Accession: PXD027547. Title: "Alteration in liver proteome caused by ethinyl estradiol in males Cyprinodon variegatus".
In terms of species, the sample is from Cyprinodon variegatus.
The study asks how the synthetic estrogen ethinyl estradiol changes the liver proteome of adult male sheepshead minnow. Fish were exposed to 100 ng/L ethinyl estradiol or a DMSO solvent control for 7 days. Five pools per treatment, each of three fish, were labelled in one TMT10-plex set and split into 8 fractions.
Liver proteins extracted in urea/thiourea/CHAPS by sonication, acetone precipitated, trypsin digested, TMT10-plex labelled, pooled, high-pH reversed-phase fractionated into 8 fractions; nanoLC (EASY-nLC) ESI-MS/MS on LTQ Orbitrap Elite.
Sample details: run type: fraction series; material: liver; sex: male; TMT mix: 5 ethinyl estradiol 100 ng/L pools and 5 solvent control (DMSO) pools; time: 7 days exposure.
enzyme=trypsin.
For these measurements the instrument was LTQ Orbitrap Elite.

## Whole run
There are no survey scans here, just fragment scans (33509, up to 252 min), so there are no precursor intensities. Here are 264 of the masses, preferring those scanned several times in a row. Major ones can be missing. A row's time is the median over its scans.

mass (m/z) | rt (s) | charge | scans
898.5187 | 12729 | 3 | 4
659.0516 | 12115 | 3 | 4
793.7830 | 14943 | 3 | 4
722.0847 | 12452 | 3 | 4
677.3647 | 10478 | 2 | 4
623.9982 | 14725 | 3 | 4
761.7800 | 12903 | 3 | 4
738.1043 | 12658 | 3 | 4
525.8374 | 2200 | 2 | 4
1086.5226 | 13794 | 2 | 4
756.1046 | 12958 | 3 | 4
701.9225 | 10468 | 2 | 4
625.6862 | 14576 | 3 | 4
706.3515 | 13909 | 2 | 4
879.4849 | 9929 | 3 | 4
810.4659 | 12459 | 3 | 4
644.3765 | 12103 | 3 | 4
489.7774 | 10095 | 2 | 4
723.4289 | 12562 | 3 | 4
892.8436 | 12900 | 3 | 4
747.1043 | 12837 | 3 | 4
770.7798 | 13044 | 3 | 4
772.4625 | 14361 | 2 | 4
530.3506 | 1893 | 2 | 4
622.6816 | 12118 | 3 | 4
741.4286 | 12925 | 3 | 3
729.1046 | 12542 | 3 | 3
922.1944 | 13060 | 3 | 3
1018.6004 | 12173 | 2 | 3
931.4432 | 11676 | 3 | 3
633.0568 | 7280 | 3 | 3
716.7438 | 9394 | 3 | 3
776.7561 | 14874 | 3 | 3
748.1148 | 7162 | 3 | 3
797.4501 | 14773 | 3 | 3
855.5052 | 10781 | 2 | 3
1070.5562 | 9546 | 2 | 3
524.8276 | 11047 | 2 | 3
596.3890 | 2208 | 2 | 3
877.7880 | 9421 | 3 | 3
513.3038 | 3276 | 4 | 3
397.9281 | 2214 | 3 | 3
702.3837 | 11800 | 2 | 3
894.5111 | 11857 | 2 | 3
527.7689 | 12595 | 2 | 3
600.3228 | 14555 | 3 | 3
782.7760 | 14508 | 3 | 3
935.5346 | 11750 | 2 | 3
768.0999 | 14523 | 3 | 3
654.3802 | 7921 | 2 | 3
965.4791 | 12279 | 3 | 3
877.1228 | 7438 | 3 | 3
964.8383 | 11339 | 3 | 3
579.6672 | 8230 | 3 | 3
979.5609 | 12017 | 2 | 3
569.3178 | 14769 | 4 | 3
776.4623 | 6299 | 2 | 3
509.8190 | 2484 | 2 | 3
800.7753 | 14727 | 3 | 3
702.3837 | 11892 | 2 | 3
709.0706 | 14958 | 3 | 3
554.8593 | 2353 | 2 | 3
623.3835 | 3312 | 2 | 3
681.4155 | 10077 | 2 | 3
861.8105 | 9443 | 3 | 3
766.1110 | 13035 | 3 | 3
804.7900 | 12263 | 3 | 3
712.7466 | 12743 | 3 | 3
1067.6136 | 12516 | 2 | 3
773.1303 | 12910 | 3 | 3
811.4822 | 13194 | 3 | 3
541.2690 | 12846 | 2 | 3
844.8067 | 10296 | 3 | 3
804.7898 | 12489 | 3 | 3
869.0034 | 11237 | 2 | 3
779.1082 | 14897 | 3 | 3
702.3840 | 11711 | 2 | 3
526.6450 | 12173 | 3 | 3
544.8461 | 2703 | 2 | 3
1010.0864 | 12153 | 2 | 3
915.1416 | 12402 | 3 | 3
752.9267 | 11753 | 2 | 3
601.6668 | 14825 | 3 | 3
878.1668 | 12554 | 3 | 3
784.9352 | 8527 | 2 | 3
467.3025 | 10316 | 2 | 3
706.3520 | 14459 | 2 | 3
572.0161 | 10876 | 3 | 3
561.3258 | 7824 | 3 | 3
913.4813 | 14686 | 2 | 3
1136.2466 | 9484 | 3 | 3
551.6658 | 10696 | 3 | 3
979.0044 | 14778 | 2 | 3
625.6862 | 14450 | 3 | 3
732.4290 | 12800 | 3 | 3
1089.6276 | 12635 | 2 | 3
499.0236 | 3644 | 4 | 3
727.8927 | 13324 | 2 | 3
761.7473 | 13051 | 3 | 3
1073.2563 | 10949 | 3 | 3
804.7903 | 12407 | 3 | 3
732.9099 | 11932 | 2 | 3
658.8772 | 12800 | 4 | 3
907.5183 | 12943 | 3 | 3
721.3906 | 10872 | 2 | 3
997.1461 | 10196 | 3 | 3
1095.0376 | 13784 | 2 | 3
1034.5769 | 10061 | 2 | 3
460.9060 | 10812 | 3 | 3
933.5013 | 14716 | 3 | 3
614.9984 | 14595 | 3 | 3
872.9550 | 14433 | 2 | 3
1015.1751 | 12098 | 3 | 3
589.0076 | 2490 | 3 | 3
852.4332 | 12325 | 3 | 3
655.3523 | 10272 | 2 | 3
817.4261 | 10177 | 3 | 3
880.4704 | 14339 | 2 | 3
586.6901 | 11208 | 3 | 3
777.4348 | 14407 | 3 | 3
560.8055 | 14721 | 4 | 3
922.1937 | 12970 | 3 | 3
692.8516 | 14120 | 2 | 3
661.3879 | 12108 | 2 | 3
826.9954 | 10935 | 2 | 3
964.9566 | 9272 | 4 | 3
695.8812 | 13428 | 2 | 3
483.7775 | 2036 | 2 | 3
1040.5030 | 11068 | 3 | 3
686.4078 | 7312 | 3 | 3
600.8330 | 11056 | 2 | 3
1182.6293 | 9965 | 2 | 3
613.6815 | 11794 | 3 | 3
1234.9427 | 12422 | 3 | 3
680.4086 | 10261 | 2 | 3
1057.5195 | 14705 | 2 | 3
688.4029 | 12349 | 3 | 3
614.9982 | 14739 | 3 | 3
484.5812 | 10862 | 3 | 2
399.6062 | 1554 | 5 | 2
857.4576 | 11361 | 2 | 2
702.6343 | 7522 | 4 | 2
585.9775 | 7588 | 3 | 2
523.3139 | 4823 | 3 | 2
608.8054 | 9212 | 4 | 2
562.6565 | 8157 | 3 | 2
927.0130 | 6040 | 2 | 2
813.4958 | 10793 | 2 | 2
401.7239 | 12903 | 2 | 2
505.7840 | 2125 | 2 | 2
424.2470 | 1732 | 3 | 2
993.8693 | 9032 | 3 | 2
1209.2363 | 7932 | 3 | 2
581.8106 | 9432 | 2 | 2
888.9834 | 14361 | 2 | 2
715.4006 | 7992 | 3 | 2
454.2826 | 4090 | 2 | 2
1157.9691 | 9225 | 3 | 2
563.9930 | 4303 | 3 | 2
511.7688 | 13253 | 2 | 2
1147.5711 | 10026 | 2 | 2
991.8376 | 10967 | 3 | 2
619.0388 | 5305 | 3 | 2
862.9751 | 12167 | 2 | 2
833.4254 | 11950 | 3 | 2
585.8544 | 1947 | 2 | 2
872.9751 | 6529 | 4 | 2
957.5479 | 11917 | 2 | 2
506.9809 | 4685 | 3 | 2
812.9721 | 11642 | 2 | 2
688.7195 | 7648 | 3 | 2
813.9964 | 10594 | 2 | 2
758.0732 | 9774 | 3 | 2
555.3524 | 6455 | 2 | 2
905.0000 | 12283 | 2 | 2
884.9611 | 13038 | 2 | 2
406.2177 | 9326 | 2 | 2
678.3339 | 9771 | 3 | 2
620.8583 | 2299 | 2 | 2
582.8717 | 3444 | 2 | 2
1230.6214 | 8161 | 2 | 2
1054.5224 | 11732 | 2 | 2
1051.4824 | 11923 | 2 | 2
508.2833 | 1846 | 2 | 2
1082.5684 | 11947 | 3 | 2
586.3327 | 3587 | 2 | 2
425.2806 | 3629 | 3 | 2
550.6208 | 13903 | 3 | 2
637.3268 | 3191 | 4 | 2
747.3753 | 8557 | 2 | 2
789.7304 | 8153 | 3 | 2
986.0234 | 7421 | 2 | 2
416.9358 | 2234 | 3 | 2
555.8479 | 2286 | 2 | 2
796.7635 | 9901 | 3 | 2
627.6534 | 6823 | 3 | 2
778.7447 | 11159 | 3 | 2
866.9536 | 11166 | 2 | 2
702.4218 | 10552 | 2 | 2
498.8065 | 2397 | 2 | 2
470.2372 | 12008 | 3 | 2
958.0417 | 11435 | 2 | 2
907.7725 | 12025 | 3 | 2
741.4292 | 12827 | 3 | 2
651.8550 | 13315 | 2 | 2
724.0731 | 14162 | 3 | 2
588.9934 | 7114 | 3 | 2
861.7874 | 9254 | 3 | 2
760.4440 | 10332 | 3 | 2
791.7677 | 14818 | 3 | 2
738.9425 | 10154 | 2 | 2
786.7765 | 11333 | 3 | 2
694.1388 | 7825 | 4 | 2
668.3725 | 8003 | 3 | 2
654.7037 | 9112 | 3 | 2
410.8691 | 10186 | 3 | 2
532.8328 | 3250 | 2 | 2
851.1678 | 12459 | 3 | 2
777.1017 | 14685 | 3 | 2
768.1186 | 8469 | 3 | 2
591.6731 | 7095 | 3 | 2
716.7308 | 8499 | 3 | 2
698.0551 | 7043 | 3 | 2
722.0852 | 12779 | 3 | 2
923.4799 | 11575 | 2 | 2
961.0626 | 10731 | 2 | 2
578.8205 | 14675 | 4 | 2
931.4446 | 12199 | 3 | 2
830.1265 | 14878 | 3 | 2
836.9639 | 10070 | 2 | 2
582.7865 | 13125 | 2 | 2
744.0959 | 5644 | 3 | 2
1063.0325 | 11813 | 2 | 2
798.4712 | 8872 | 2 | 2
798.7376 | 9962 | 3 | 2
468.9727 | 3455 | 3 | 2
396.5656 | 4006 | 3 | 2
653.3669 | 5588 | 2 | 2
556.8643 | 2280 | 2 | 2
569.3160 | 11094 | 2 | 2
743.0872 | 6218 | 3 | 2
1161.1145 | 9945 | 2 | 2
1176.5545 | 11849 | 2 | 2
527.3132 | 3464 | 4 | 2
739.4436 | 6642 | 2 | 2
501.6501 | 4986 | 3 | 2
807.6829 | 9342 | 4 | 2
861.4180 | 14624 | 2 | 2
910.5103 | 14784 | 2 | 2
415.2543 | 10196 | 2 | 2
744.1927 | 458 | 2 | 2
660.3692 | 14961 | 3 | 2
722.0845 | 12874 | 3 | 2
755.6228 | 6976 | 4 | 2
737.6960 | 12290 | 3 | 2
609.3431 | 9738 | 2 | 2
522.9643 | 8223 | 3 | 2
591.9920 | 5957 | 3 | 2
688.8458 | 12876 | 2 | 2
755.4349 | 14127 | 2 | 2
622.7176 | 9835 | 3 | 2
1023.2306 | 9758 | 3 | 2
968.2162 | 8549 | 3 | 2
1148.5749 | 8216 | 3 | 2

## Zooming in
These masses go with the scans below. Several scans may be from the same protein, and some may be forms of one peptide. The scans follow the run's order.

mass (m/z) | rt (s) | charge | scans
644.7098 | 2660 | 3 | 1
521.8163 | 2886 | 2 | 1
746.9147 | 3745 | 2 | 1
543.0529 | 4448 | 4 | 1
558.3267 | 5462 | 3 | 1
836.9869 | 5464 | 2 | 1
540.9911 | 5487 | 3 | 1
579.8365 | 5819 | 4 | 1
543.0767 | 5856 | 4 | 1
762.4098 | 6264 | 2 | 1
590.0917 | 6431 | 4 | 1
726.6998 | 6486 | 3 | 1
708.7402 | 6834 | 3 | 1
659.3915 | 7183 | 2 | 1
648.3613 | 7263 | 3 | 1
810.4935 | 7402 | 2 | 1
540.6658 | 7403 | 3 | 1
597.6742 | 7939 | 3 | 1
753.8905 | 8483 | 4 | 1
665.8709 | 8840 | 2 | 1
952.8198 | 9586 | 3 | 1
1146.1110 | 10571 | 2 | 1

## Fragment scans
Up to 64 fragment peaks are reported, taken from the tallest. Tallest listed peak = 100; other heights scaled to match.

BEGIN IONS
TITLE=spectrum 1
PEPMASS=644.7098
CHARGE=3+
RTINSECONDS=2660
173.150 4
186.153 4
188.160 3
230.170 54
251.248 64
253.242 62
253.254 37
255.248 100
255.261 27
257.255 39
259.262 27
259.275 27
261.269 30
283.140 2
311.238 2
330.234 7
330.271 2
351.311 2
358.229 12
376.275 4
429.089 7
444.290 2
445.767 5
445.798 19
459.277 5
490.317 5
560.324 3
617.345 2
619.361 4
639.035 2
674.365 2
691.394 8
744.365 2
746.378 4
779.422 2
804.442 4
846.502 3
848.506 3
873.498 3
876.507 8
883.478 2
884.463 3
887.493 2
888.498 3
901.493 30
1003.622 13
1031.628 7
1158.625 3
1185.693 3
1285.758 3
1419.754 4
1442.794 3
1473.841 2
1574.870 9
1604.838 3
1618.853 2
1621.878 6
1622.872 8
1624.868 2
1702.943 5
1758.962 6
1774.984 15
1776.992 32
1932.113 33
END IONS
ID: [TMT6plex]-QTTGGK[TMT6plex]PGQENK[TMT6plex] (confidence 90%)
Protein: Y box binding protein 1 (A0A3Q2DM49)
Annotation: intact tag (230.170) | p (1932.113) | y6 (901.493) | a6 (1003.622) | b1 (358.229) | y11 (1574.870) | a1 (330.234) | b6 (1031.628) | b2 (459.277) | y2 (490.317) | y1 (376.275) | y5 (804.442) | y3 (619.361) | b10 (1442.794) | b3 (560.324) | b8 (1185.693) | y6-NH3 (884.463) | p-NH3+++ (639.035) | y10 (1473.841) | b5 (674.365) | y6-H2O (883.478) | b4 (617.345)

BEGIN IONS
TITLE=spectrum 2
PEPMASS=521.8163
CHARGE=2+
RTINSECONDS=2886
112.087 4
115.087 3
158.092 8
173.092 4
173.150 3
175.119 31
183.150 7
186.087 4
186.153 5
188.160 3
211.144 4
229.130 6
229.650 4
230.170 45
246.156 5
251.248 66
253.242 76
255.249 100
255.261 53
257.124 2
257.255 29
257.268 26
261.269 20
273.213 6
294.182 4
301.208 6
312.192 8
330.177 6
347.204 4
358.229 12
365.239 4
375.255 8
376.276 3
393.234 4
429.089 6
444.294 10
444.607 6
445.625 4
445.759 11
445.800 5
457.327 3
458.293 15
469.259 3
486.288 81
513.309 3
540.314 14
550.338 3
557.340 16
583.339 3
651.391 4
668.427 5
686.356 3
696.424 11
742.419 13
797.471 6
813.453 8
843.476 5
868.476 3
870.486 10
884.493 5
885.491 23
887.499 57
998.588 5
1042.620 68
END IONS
ID: [TMT6plex]-AGQPLTAR (confidence 99%)
Protein: Peroxiredoxin-6 (A0A3Q2E494)
Annotation: b3 (486.288) | p (1042.620) | intact tag (230.170) | y1 (175.119) | y5 (557.340) | a3 (458.293) | y5-NH3 (540.314) | y7 (742.419) | b2 (358.229) | b5 (696.424) | int PLT (312.192) | y1-NH3 (158.092) | a1 (273.213) | b6 (797.471) | y3-NH3 (330.177) | b1 (301.208) | y2-NH3 (229.130) | a5 (668.427) | y2 (246.156) | y3 (347.204) | int PLT-H2O (294.182) | Imm-R-NH3 (112.087) | b3-NH3 (469.259) | b4 (583.339)

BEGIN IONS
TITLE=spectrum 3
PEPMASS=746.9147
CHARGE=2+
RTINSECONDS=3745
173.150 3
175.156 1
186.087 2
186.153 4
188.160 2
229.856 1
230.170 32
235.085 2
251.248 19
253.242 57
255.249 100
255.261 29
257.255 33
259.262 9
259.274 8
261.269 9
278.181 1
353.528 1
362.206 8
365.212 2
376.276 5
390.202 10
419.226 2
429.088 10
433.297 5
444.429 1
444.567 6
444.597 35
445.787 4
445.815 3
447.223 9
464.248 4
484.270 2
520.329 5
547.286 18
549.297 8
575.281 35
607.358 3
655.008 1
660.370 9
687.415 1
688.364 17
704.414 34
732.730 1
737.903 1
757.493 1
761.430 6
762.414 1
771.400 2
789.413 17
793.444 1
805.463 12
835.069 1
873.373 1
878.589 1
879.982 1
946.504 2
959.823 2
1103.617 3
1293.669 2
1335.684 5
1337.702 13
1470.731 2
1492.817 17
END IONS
ID: [TMT6plex]-C[Carbamidomethyl]GQITPSSGK[TMT6plex] (confidence 99%)
Protein: Si:ch211-215k15.4 (A0A3Q2DAQ4)
Annotation: b3 (575.281) | y5 (704.414) | intact tag (230.170) | a3 (547.286) | p (1492.817) | b5 (789.413) | b4 (688.364) | y6 (805.463) | b1 (390.202) | b2 (447.223) | a4 (660.370) | a1 (362.206) | y2 (433.297) | y3 (520.329) | y1 (376.276) | y4 (607.358) | y9 (1103.617) | b5-H2O (771.400) | a2 (419.226) | p-H2O++ (737.903)

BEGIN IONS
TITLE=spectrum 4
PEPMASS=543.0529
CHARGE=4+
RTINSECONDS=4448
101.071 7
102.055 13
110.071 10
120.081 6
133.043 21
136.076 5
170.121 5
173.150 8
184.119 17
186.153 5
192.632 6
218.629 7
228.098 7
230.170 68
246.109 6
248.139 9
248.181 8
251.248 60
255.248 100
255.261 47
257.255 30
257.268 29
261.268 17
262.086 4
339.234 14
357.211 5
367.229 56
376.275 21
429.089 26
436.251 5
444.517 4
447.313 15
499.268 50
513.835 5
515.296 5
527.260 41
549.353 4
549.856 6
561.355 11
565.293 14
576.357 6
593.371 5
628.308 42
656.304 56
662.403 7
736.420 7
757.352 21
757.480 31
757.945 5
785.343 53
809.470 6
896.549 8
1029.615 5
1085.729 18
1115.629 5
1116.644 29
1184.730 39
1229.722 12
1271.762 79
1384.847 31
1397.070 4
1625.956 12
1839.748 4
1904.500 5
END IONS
ID: [TMT6plex]-HC[Carbamidomethyl]EELSSALRPVNAK[TMT6plex] (confidence 99%)
Protein: Heme-binding protein 1 (A0A3Q2CXM8)
Annotation: y10 (1271.762) | intact tag (230.170) | b1 (367.229) | b3 (656.304) | b4 (785.343) | a2 (499.268) | a3 (628.308) | b2 (527.260) | y9 (1184.730) | y5 (757.480) | y11 (1384.847) | Imm-C(cam) (133.043) | a4 (757.352) | y1 (376.275) | b1++ (184.119) | y2 (447.313) | a1 (339.234) | Imm-E (102.055) | y3 (561.355) | Imm-H (110.071) | y6-NH3 (896.549) | int SSA-H2O (228.098) | int SSA (246.109) | y7++ (513.835) | y8++ (549.353)

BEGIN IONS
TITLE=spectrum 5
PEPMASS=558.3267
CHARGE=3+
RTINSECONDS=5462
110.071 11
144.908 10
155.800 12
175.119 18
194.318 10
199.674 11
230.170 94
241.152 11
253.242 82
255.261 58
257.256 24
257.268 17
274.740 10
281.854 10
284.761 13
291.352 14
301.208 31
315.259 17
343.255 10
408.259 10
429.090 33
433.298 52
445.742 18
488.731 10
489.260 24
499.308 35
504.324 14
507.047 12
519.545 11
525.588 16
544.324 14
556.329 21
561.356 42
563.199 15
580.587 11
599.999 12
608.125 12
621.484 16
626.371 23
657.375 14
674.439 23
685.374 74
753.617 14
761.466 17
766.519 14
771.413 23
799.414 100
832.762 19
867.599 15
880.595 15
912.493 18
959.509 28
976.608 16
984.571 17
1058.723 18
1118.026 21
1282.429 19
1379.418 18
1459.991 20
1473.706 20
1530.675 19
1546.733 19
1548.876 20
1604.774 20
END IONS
ID: [TMT6plex]-APTGENLSLQGK[TMT6plex] (confidence 99%)
Protein: Si:ch211-215k15.4 (A0A3Q2DAQ4)
Annotation: b6 (799.414) | intact tag (230.170) | b5 (685.374) | y2 (433.298) | y3 (561.356) | b3 (499.308) | b1 (301.208) | y4 (674.439) | b4 (556.329) | b7 (912.493) | y5 (761.466) | y3-NH3 (544.324) | a5 (657.375)

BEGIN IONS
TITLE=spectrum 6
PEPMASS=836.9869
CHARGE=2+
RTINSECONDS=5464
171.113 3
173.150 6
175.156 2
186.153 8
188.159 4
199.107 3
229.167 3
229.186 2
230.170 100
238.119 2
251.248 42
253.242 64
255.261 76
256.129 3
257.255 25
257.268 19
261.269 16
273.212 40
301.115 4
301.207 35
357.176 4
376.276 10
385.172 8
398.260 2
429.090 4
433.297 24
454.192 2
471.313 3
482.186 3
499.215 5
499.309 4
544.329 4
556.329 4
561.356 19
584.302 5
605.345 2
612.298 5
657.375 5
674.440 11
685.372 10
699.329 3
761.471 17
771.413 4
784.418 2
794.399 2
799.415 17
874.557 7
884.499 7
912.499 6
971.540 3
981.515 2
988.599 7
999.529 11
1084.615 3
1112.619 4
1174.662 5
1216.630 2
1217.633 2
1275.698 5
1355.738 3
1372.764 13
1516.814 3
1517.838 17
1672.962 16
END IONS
The same neutral mass as scan 5, in a different charge state and at about the same time. Recurring here: scan 5's b4, b5, b6, b7, y2, y3, y4 and y5.
ID: [TMT6plex]-APTGENLSLQGK[TMT6plex] (confidence 99%)
Protein: Si:ch211-215k15.4 (A0A3Q2DAQ4)
Annotation: intact tag (230.170) | a1 (273.212) | b1 (301.207) | y2 (433.297) | y3 (561.356) | y5 (761.471) | b6 (799.415) | p (1672.962) | y11 (1372.764) | b8 (999.529) | y4 (674.440) | b5 (685.372) | y1 (376.276) | int PTGE (385.172) | a7 (884.499) | y6 (874.557) | y7 (988.599) | b7 (912.499) | int PTGEN (499.215) | int PTGENL (612.298) | a5 (657.375) | y9 (1174.662) | b9 (1112.619) | b3 (499.309) | b4 (556.329) | y3-NH3 (544.329) | int ENL (357.176) | int GEN (301.115) | a3 (471.313) | y11-NH3 (1355.738) | int PTG (256.129) | a9 (1084.615) | a8 (971.540) | b8-H2O (981.515) | b2 (398.260) | int PTG-H2O (238.119)

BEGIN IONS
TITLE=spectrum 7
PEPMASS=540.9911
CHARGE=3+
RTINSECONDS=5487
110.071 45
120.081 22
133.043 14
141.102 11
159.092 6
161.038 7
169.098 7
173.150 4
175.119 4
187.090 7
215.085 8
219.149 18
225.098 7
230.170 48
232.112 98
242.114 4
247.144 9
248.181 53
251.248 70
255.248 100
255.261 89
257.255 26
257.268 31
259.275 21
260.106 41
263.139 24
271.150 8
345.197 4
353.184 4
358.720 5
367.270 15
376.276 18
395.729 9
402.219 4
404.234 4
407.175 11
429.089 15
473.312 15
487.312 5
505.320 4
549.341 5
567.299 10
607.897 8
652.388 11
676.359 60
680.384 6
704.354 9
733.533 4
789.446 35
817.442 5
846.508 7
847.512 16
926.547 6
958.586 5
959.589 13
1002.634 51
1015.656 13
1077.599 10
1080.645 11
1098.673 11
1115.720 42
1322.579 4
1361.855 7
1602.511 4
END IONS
ID: C[Carbamidomethyl]VFVIGPDK[TMT6plex]K[TMT6plex] (confidence 99%)
Protein: Peroxiredoxin-6 (A0A3Q2E494)
Annotation: a2 (232.112) | y5 (1002.634) | intact tag (230.170) | y6 (1115.720) | b2 (260.106) | Imm-F (120.081) | y1 (376.276) | y2++ (367.270) | y4++ (473.312) | a1 (133.043) | b3 (407.175) | y7++ (607.897) | y8 (1361.855) | y2 (733.533)

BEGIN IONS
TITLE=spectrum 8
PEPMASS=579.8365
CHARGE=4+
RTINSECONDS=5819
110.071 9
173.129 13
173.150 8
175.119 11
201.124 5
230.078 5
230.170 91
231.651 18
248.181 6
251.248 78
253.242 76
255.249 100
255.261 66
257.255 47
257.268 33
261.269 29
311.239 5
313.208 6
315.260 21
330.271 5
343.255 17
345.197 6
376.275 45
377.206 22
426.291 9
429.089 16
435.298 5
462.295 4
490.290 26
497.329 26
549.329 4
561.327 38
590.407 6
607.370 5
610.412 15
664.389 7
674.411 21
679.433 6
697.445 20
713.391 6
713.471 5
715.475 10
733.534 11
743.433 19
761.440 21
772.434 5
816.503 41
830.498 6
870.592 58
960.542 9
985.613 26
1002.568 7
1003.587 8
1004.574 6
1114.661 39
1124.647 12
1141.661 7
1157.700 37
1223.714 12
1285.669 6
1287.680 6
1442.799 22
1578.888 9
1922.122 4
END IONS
ID: [TMT6plex]-M[Oxidation]IALSIDNVEDHK[TMT6plex]K[TMT6plex] (confidence 99%)
Protein: Peroxiredoxin-6 (A0A3Q2E494)
Annotation: intact tag (230.170) | y3 (870.592) | y1 (376.275) | y5 (1114.661) | b3 (561.327) | b2 (490.290) | b3-CH4SO (497.329) | y4 (985.613) | b1 (377.206) | y8 (1442.799) | b5 (761.440) | b4 (674.411) | b5-CH4SO (697.445) | b5-H2O (743.433) | b4-CH4SO (610.412) | y2 (733.534) | Imm-H (110.071) | b2-CH4SO (426.291) | y7++ (664.389) | y8-NH3++ (713.391) | y6++ (607.370) | a2 (462.295) | y13-H2O (1922.122)

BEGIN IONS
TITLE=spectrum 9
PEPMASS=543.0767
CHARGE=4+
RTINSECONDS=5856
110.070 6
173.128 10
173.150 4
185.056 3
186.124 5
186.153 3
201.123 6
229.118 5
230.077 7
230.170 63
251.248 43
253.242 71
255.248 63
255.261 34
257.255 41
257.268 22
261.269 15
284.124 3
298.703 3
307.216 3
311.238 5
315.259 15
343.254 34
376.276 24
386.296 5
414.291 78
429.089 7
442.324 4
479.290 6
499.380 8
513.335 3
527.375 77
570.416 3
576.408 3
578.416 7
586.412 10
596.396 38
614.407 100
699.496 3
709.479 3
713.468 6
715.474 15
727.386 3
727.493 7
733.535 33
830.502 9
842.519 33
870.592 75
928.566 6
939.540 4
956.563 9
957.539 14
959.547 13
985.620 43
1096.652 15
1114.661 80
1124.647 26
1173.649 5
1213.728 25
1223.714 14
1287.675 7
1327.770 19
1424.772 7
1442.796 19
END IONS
Against scan 8, this peptide measures about 147.04 Da lighter. Shared peaks include scan 8's y1, y2, y3, y4, y5 and y8. Moved by the same mass: scan 8's b2 to 343.254 (b1 here), b3 to 414.291 (b2 here), b4 to 527.375 (b3 here), b5 to 614.407 (b4 here).
ID: [TMT6plex]-IALSIDNVEDHK[TMT6plex]K[TMT6plex] (confidence 99%)
Protein: Peroxiredoxin-6 (A0A3Q2E494)
Annotation: b4 (614.407) | y5 (1114.661) | b2 (414.291) | b3 (527.375) | y3 (870.592) | intact tag (230.170) | y4 (985.620) | b4-H2O (596.396) | b1 (343.254) | y2 (733.535) | b6 (842.519) | y6 (1213.728) | y1 (376.276) | y8 (1442.796) | y7 (1327.770) | a1 (315.259) | y5-H2O (1096.652) | int LS-CO (173.128) | a4 (586.412) | b7 (956.563) | a3 (499.380) | int DN (230.077) | b5 (727.493) | Imm-H (110.070) | int LS (201.123) | a7 (928.566) | a2 (386.296) | int ID (229.118) | b7-NH3 (939.540) | b5-H2O (709.479) | a5 (699.496)

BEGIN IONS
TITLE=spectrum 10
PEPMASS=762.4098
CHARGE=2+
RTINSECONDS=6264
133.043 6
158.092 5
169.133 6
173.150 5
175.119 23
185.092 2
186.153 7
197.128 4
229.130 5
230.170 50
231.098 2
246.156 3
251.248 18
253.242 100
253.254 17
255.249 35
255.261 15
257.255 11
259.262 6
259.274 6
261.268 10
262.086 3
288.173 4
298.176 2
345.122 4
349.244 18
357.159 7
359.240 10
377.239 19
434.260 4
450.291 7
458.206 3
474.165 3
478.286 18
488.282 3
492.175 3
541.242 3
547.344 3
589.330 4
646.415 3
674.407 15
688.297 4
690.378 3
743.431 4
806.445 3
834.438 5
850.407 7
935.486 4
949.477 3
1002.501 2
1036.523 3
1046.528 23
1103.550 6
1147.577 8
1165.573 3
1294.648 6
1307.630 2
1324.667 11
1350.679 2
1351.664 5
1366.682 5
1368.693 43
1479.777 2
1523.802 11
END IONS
ID: [TMT6plex]-FTPVC[Carbamidomethyl]TTELAR (confidence 99%)
Protein: Peroxiredoxin-6 (A0A3Q2E494)
Annotation: intact tag (230.170) | y1 (175.119) | y9 (1046.528) | b1 (377.239) | b2 (478.286) | a1 (349.244) | b4 (674.407) | p (1523.802) | y3 (359.240) | y10 (1147.577) | y7 (850.407) | a2 (450.291) | int PVC[Carbamidomethyl] (357.159) | Imm-C(cam) (133.043) | y2-NH3 (229.130) | b5 (834.438) | y1-NH3 (158.092) | b6 (935.486) | int PVC[Carbamidomethyl]TTE (688.297) | y5 (589.330) | int TPVC[Carbamidomethyl] (458.206) | a3 (547.344) | y8 (949.477) | y6 (690.378) | int C[Carbamidomethyl]TTE (492.175) | a4 (646.415) | y4 (488.282) | b8 (1165.573) | y2 (246.156) | a5 (806.445) | int TPV (298.176)

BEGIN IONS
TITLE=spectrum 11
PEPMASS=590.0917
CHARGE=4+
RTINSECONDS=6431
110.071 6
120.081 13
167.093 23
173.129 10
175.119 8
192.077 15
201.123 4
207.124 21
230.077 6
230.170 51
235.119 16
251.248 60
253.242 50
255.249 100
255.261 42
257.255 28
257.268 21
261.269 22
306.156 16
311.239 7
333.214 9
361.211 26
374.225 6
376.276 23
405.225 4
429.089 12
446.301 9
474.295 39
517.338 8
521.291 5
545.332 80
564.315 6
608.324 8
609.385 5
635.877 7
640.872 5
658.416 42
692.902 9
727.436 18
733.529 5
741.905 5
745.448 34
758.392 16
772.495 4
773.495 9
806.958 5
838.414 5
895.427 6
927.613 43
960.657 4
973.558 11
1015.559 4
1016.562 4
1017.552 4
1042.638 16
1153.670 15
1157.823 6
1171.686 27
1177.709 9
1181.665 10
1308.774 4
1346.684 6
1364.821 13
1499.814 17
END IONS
ID: [TMT6plex]-MIALSIDNVEDH[Carbamidomethyl]K[TMT6plex]K[TMT6plex] (confidence 90%)
Protein: Peroxiredoxin-6 (A0A3Q2E494)
Annotation: b3 (545.332) | intact tag (230.170) | y3 (927.613) | b4 (658.416) | b2 (474.295) | b5 (745.448) | y5 (1171.686) | b1 (361.211) | y1 (376.276) | b5-H2O (727.436) | y8 (1499.814) | y4 (1042.638) | y5-H2O (1153.670) | b7 (973.558) | int LS-CO (173.129) | a1 (333.214) | a2 (446.301) | y7++ (692.902) | a3 (517.338) | y6++ (635.877) | Imm-H (110.071) | int DN (230.077) | y8-NH3++ (741.905) | y2 (733.529) | y9++ (806.958) | int LS (201.123)

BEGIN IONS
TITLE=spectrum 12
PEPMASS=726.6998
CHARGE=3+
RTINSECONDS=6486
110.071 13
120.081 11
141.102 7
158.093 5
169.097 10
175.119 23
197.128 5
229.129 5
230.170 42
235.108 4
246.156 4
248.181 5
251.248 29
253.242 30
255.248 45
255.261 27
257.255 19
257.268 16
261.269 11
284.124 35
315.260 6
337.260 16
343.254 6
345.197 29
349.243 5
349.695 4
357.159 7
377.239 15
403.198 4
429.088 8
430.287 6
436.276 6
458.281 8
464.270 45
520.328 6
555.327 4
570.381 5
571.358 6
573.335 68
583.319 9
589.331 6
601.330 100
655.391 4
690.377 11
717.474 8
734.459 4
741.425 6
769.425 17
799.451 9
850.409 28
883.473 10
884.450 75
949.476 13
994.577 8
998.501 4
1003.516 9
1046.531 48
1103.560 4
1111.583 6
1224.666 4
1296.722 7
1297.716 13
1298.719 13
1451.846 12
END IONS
Compared with scan 10, this peptide measures about 654.27 Da heavier. Recurring here: that scan's b1, y1, y2, y5, y6, y7, y8 and y9.
ID: [TMT6plex]-FSHPADFTPVC[Carbamidomethyl]TTELAR (confidence 99%)
Protein: Peroxiredoxin-6 (A0A3Q2E494)
Annotation: b3 (601.330) | b6 (884.450) | a3 (573.335) | y9 (1046.531) | b2 (464.270) | intact tag (230.170) | int PAD (284.124) | y7 (850.409) | y1 (175.119) | b5 (769.425) | b1 (377.239) | y8 (949.476) | Imm-H (110.071) | Imm-F (120.081) | y6 (690.377) | int PA (169.097) | b3-H2O (583.319) | int PVC[Carbamidomethyl] (357.159) | int PA-CO (141.102) | y5 (589.331) | a5 (741.425) | a2 (436.276) | int PV (197.128) | a1 (349.243) | y1-NH3 (158.093) | y2-NH3 (229.129) | y2 (246.156) | b4++ (349.695)

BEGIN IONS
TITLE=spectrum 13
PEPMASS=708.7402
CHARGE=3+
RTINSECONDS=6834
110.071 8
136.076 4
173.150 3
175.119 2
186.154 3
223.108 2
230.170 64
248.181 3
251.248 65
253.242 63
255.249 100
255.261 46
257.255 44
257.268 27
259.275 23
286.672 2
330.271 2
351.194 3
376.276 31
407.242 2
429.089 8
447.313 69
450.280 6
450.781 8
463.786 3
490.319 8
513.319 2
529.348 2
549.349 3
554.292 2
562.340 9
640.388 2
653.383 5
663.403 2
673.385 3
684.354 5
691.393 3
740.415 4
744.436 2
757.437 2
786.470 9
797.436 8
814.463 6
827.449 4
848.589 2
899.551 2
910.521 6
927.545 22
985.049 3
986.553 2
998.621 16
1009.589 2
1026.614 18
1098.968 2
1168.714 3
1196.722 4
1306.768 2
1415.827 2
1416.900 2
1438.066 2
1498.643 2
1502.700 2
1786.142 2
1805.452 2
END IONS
ID: [TMT6plex]-ADRELIVVATSSYNK[TMT6plex] (confidence 99%)
Protein: Si:ch211-175m2.5 (A0A3Q2DFW1)
Annotation: intact tag (230.170) | y1 (376.276) | b6 (927.545) | b7 (1026.614) | a7 (998.621) | a5 (786.470) | y2 (490.319) | b5-NH3 (797.436) | b5 (814.463) | b6-NH3 (910.521) | y3 (653.383) | b4-NH3 (684.354) | b9 (1196.722) | Imm-Y (136.076) | y4 (740.415) | y5 (827.449) | b4++ (351.194) | a6 (899.551) | b3++ (286.672) | b7-NH3 (1009.589) | b10-H2O++ (640.388)

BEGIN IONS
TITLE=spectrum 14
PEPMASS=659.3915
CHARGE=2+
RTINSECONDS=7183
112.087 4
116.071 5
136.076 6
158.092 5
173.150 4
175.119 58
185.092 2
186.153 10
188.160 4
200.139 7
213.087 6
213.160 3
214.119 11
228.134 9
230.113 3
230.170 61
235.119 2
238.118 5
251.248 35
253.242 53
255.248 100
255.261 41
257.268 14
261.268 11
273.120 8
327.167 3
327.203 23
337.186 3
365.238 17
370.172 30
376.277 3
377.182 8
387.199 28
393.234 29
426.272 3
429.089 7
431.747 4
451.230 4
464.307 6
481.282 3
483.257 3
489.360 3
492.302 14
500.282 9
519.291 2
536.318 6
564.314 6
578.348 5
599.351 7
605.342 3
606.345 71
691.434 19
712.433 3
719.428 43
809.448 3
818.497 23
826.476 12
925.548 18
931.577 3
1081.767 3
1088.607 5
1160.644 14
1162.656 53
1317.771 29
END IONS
ID: [TMT6plex]-YVNIVIPDR (confidence 99%)
Protein: Si:ch211-215k15.4 (A0A3Q2DAQ4)
Annotation: b3 (606.345) | intact tag (230.170) | y1 (175.119) | b4 (719.428) | y3-NH3 (370.172) | p (1317.771) | b1 (393.234) | y3 (387.199) | int VNI (327.203) | b5 (818.497) | a4 (691.434) | y8 (925.548) | a1 (365.238) | b2 (492.302) | y7 (826.476) | int VN (214.119) | int NI (228.134) | y4 (500.282) | y2-NH3 (273.120) | int NI-CO (200.139) | y5 (599.351) | a2 (464.307) | int PD (213.087) | Imm-Y (136.076) | y1-NH3 (158.092) | a3 (578.348) | Imm-R-NH3 (112.087) | y4-NH3 (483.257) | int VNIV (426.272) | int IV (213.160) | y6 (712.433) | b6 (931.577) | y7-NH3 (809.448) | int PD-CO (185.092)

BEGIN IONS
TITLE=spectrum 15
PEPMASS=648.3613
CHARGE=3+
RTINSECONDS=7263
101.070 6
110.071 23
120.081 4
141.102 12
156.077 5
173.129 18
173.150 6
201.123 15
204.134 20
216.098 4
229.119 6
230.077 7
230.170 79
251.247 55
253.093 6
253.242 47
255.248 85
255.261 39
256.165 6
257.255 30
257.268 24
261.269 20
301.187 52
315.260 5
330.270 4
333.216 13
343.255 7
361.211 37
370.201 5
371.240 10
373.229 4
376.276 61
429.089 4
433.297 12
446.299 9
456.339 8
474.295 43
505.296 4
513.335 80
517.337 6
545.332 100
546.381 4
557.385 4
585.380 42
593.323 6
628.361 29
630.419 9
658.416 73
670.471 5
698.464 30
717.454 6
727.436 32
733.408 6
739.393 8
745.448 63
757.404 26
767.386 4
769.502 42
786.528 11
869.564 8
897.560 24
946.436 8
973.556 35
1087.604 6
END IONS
Compared with scan 11, the neutral mass is about 414.28 Da lighter. Recurring here: scan 11's b1, b2, b3, b4, b5, b7 and y1. Moved by the same mass: scan 11's y3 to 513.335 (y2 here), y4 to 628.361 (y3 here), y5 to 757.404 (y4 here).
ID: [TMT6plex]-MIALSIDNVEDHK[TMT6plex] (confidence 99%)
Protein: Peroxiredoxin-6 (A0A3Q2E494)
Annotation: b3 (545.332) | y2 (513.335) | intact tag (230.170) | b4 (658.416) | b5 (745.448) | y1 (376.276) | b2 (474.295) | b1 (361.211) | b7 (973.556) | b5-H2O (727.436) | y3 (628.361) | y4 (757.404) | Imm-H (110.071) | int LS-CO (173.129) | int LS (201.123) | a1 (333.216) | a2 (446.299) | a4 (630.419) | y4-H2O (739.393) | int DN (230.077) | int ID (229.119) | int DH (253.093) | a5 (717.454) | b8 (1087.604) | a3 (517.337) | y4-H2O++ (370.201)

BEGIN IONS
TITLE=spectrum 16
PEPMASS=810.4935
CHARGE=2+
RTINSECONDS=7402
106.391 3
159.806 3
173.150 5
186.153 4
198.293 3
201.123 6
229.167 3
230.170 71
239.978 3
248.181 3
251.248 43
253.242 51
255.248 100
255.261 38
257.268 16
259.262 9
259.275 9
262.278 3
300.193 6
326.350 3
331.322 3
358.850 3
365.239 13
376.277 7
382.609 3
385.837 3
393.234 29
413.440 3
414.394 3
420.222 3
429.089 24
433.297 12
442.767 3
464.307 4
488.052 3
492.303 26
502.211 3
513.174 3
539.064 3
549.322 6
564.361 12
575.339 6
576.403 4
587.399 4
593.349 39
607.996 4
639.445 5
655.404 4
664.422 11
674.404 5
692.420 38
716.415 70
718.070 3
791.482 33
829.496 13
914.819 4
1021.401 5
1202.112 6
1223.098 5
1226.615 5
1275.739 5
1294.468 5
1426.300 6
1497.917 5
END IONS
ID: [TMT6plex]-YVTVVIPGEGK[TMT6plex] (confidence 99%)
Protein: Si:ch211-215k15.4 (A0A3Q2DAQ4)
Annotation: intact tag (230.170) | y5 (716.415) | b3 (593.349) | b4 (692.420) | b5 (791.482) | b1 (393.234) | b2 (492.303) | y6 (829.496) | a1 (365.239) | y2 (433.297) | a4 (664.422) | y1 (376.277) | int VTV (300.193) | b3-H2O (575.339) | b4-H2O (674.404) | a2 (464.307)

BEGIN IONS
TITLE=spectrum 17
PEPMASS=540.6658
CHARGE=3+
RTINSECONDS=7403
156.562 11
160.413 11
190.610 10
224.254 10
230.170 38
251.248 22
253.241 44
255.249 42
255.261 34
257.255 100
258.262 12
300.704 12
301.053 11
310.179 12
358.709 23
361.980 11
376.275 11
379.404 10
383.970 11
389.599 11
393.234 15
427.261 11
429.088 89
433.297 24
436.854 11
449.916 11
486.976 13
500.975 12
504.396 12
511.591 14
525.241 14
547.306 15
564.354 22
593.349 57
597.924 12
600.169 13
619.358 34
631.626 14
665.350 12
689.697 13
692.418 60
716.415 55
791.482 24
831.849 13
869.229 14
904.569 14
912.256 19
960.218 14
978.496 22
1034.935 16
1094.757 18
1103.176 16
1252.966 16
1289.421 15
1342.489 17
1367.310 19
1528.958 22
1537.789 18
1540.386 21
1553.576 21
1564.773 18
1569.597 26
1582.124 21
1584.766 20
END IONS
The same neutral mass as scan 16, in a different charge state and at about the same time. Recurring here: scan 16's b1, b3, b4, b5, y1, y2 and y5.
ID: [TMT6plex]-YVTVVIPGEGK[TMT6plex] (confidence 99%)
Protein: Si:ch211-215k15.4 (A0A3Q2DAQ4)
Annotation: b4 (692.418) | b3 (593.349) | y5 (716.415) | intact tag (230.170) | y4 (619.358) | y2 (433.297) | b5 (791.482) | y5++ (358.709) | b1 (393.234) | b6 (904.569) | y1 (376.275)

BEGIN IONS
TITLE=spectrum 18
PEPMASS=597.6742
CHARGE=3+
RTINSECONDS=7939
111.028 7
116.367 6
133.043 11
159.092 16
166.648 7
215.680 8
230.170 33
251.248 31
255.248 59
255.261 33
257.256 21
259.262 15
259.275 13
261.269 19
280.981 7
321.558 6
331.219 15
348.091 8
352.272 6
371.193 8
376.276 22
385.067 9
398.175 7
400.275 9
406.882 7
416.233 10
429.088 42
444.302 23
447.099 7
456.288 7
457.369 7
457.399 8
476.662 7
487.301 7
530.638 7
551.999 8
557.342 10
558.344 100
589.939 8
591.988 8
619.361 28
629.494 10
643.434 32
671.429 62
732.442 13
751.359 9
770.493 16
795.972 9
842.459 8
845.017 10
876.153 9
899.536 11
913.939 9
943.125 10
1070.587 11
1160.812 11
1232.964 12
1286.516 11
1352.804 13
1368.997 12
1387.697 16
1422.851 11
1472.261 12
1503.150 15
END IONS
ID: [TMT6plex]-TLNIVEC[Carbamidomethyl]LNEK[TMT6plex] (confidence 99%)
Protein: Si:ch211-11k18.4 (A0A3Q2GKR4)
Annotation: b3 (558.344) | b4 (671.429) | intact tag (230.170) | a4 (643.434) | y3 (619.361) | b2 (444.302) | y1 (376.276) | b5 (770.493) | b1 (331.219) | y4 (732.442) | Imm-C(cam) (133.043) | b6 (899.536) | y2-H2O (487.301)

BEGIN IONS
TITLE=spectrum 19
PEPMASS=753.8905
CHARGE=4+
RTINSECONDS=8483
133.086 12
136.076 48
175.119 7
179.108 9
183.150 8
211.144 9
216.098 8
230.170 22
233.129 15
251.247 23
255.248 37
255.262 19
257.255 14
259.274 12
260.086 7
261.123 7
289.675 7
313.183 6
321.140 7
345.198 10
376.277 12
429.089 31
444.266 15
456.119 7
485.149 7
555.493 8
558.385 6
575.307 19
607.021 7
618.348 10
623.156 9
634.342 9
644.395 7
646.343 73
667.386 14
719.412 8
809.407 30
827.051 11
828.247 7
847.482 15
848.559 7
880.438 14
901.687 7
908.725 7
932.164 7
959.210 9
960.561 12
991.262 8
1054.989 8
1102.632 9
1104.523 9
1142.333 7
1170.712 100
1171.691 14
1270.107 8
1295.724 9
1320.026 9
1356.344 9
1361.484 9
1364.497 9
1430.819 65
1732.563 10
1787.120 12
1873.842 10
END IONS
ID: [TMT6plex]-DVMAYANEGDSSLPYPIIADEK[TMT6plex]R (confidence 99%)
Protein: Peroxiredoxin-6 (A0A3Q2E494)
Annotation: y8 (1170.712) | b4 (646.343) | y10 (1430.819) | Imm-Y (136.076) | b5 (809.407) | intact tag (230.170) | b3 (575.307) | y5 (847.482) | b2 (444.266) | int PY-CO (233.129) | y9++ (667.386) | b6 (880.438) | y6 (960.561) | a4 (618.348) | b1 (345.198) | int LP (211.144) | int LP-CO (183.150) | int PY (261.123) | y1 (175.119) | int GDS (260.086) | y3-NH3 (644.395)

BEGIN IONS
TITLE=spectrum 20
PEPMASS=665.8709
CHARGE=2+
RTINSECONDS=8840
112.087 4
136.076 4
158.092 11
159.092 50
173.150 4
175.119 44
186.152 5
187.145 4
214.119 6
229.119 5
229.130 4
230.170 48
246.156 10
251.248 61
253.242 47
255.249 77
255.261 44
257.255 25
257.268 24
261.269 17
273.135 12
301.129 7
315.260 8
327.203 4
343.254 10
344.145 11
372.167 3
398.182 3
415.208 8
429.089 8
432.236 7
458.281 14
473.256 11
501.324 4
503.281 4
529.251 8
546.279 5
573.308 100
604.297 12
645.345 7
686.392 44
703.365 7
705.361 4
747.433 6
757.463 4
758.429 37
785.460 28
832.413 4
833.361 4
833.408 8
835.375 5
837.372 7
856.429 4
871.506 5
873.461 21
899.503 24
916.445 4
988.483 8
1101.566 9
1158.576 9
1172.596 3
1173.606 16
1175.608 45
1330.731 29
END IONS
ID: [TMT6plex]-LDDIVNWAR (confidence 99%)
Protein: NADH dehydrogenase [ubiquinone] iron-sulfur protein 7, mitochondrial (A0A3Q2DA44)
Annotation: b3 (573.308) | Imm-W (159.092) | intact tag (230.170) | y1 (175.119) | b4 (686.392) | y6 (758.429) | p (1330.731) | b5 (785.460) | b6 (899.503) | y7 (873.461) | b2 (458.281) | int NW-CO (273.135) | y1-NH3 (158.092) | int DDI (344.145) | y2 (246.156) | b1 (343.254) | y8 (988.483) | y4-NH3 (529.251) | y3-NH3 (415.208) | a1 (315.260) | int NW (301.129) | y5 (645.345) | y3 (432.236) | int VN (214.119) | int DI (229.119) | a6 (871.506) | y4 (546.279) | Imm-R-NH3 (112.087) | int IVN (327.203) | y2-NH3 (229.130) | y7-NH3 (856.429) | a5 (757.463) | int NWA (372.167)
Looks chimeric with: [TMT6plex]-GGEMVETLTVGSTTLIR (3+, m/z 665.03): b3 (473.256) | b4 (604.297) | b5 (703.365) | y7 (747.433)

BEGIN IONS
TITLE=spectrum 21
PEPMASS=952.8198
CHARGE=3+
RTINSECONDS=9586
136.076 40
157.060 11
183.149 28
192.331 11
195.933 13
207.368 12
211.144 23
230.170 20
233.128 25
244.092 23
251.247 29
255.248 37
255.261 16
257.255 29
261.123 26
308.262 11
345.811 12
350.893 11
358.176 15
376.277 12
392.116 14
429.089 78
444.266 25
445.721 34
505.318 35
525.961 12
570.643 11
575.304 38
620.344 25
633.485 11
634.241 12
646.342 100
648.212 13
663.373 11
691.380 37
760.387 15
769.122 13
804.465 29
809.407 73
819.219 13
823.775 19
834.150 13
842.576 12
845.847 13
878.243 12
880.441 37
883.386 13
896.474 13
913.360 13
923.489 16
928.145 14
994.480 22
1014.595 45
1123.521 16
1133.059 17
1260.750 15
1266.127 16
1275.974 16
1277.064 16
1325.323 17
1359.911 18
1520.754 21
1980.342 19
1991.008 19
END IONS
Against scan 19, this peptide measures about 156.10 Da lighter. The peaks in common include scan 19's b2, b3, b4, b5 and b6. Moved by the same mass: that scan's y5 to 691.380 (y4 here), y6 to 804.465 (y5 here), y8 to 1014.595 (y7 here).
ID: [TMT6plex]-DVMAYANEGDSSLPYPIIADEK[TMT6plex] (confidence 99%)
Protein: Peroxiredoxin-6 (A0A3Q2E494)
Annotation: b4 (646.342) | b5 (809.407) | y7 (1014.595) | Imm-Y (136.076) | b3 (575.304) | b6 (880.441) | y4 (691.380) | y2 (505.318) | y5 (804.465) | y3 (620.344) | b2 (444.266) | b7 (994.480) | intact tag (230.170) | y19-NH3++ (1133.059) | b8 (1123.521) | int PYP (358.176) | y1 (376.277)

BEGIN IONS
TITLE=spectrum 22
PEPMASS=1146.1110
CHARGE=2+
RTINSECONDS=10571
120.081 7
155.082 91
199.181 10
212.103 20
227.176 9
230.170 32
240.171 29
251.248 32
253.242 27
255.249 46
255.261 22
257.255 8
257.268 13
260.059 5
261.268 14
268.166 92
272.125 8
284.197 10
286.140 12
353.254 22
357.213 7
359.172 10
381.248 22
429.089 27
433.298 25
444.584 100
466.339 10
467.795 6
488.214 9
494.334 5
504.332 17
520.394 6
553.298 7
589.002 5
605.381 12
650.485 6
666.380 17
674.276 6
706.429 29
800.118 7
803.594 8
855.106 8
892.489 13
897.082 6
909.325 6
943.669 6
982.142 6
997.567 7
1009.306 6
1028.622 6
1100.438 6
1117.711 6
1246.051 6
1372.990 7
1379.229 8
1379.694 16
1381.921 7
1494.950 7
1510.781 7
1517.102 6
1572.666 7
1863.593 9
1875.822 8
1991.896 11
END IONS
ID: PGILLGDVFPNFEADTTAGK[TMT6plex] (confidence 99%)
Protein: Peroxiredoxin-6 (A0A3Q2E494)
Annotation: b3 (268.166) | b2 (155.082) | intact tag (230.170) | y5 (706.429) | a3 (240.171) | y2 (433.298) | b4 (381.248) | a4 (353.254) | y3 (504.332) | b7 (666.380) | y11 (1379.694) | y7 (892.489) | int LGD (286.140) | y4 (605.381) | a5 (466.339) | int GIL (284.197) | int FPN (359.172) | int PNFE (488.214) | int GDV (272.125) | Imm-F (120.081) | int PNFEAD (674.276) | b5 (494.334)

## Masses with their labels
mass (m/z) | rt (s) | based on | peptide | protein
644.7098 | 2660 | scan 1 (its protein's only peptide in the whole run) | [TMT6plex]-QTTGGK[TMT6plex]PGQENK[TMT6plex] | Y box binding protein 1 (A0A3Q2DM49) (rests on one peptide)
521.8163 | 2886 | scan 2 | [TMT6plex]-AGQPLTAR | Peroxiredoxin-6 (A0A3Q2E494)
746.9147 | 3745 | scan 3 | [TMT6plex]-C[Carbamidomethyl]GQITPSSGK[TMT6plex] | Si:ch211-215k15.4 (A0A3Q2DAQ4)
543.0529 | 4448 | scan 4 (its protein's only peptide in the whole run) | [TMT6plex]-HC[Carbamidomethyl]EELSSALRPVNAK[TMT6plex] | Heme-binding protein 1 (A0A3Q2CXM8) (rests on one peptide)
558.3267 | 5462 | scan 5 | [TMT6plex]-APTGENLSLQGK[TMT6plex] | Si:ch211-215k15.4 (A0A3Q2DAQ4)
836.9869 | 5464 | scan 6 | [TMT6plex]-APTGENLSLQGK[TMT6plex] | Si:ch211-215k15.4 (A0A3Q2DAQ4)
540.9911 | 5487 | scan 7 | C[Carbamidomethyl]VFVIGPDK[TMT6plex]K[TMT6plex] | Peroxiredoxin-6 (A0A3Q2E494)
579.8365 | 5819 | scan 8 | [TMT6plex]-M[Oxidation]IALSIDNVEDHK[TMT6plex]K[TMT6plex] | Peroxiredoxin-6 (A0A3Q2E494)
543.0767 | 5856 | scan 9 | [TMT6plex]-IALSIDNVEDHK[TMT6plex]K[TMT6plex] | Peroxiredoxin-6 (A0A3Q2E494)
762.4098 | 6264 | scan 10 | [TMT6plex]-FTPVC[Carbamidomethyl]TTELAR | Peroxiredoxin-6 (A0A3Q2E494)
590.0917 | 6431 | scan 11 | [TMT6plex]-MIALSIDNVEDH[Carbamidomethyl]K[TMT6plex]K[TMT6plex] | Peroxiredoxin-6 (A0A3Q2E494)
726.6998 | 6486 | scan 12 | [TMT6plex]-FSHPADFTPVC[Carbamidomethyl]TTELAR | Peroxiredoxin-6 (A0A3Q2E494)
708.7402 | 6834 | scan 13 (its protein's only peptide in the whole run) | [TMT6plex]-ADRELIVVATSSYNK[TMT6plex] | Si:ch211-175m2.5 (A0A3Q2DFW1) (rests on one peptide)
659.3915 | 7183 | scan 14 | [TMT6plex]-YVNIVIPDR | Si:ch211-215k15.4 (A0A3Q2DAQ4)
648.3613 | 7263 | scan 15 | [TMT6plex]-MIALSIDNVEDHK[TMT6plex] | Peroxiredoxin-6 (A0A3Q2E494)
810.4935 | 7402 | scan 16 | [TMT6plex]-YVTVVIPGEGK[TMT6plex] | Si:ch211-215k15.4 (A0A3Q2DAQ4)
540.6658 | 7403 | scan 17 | [TMT6plex]-YVTVVIPGEGK[TMT6plex] | Si:ch211-215k15.4 (A0A3Q2DAQ4)
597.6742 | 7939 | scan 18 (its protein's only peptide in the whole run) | [TMT6plex]-TLNIVEC[Carbamidomethyl]LNEK[TMT6plex] | Si:ch211-11k18.4 (A0A3Q2GKR4) (rests on one peptide)
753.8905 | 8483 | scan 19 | [TMT6plex]-DVMAYANEGDSSLPYPIIADEK[TMT6plex]R | Peroxiredoxin-6 (A0A3Q2E494)
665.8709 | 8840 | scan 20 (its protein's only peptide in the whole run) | [TMT6plex]-LDDIVNWAR | NADH dehydrogenase [ubiquinone] iron-sulfur protein 7, mitochondrial (A0A3Q2DA44) (rests on one peptide)
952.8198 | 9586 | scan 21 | [TMT6plex]-DVMAYANEGDSSLPYPIIADEK[TMT6plex] | Peroxiredoxin-6 (A0A3Q2E494)
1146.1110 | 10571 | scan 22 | PGILLGDVFPNFEADTTAGK[TMT6plex] | Peroxiredoxin-6 (A0A3Q2E494)

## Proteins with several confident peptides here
- Scans 2, 7, 8, 9, 10, 11, 12, 15, 19, 21 and 22: 10 peptides of Peroxiredoxin-6 (A0A3Q2E494). These scans cover residues 2-21, 36-52, 67-80, 84-106 and 123-140 of its 221 residues.
- Scans 3, 5, 6, 14, 16 and 17: 4 peptides of Si:ch211-215k15.4 (A0A3Q2DAQ4). These scans cover residues 146-156, 170-181, 267-276 and 290-298 of its 315 residues.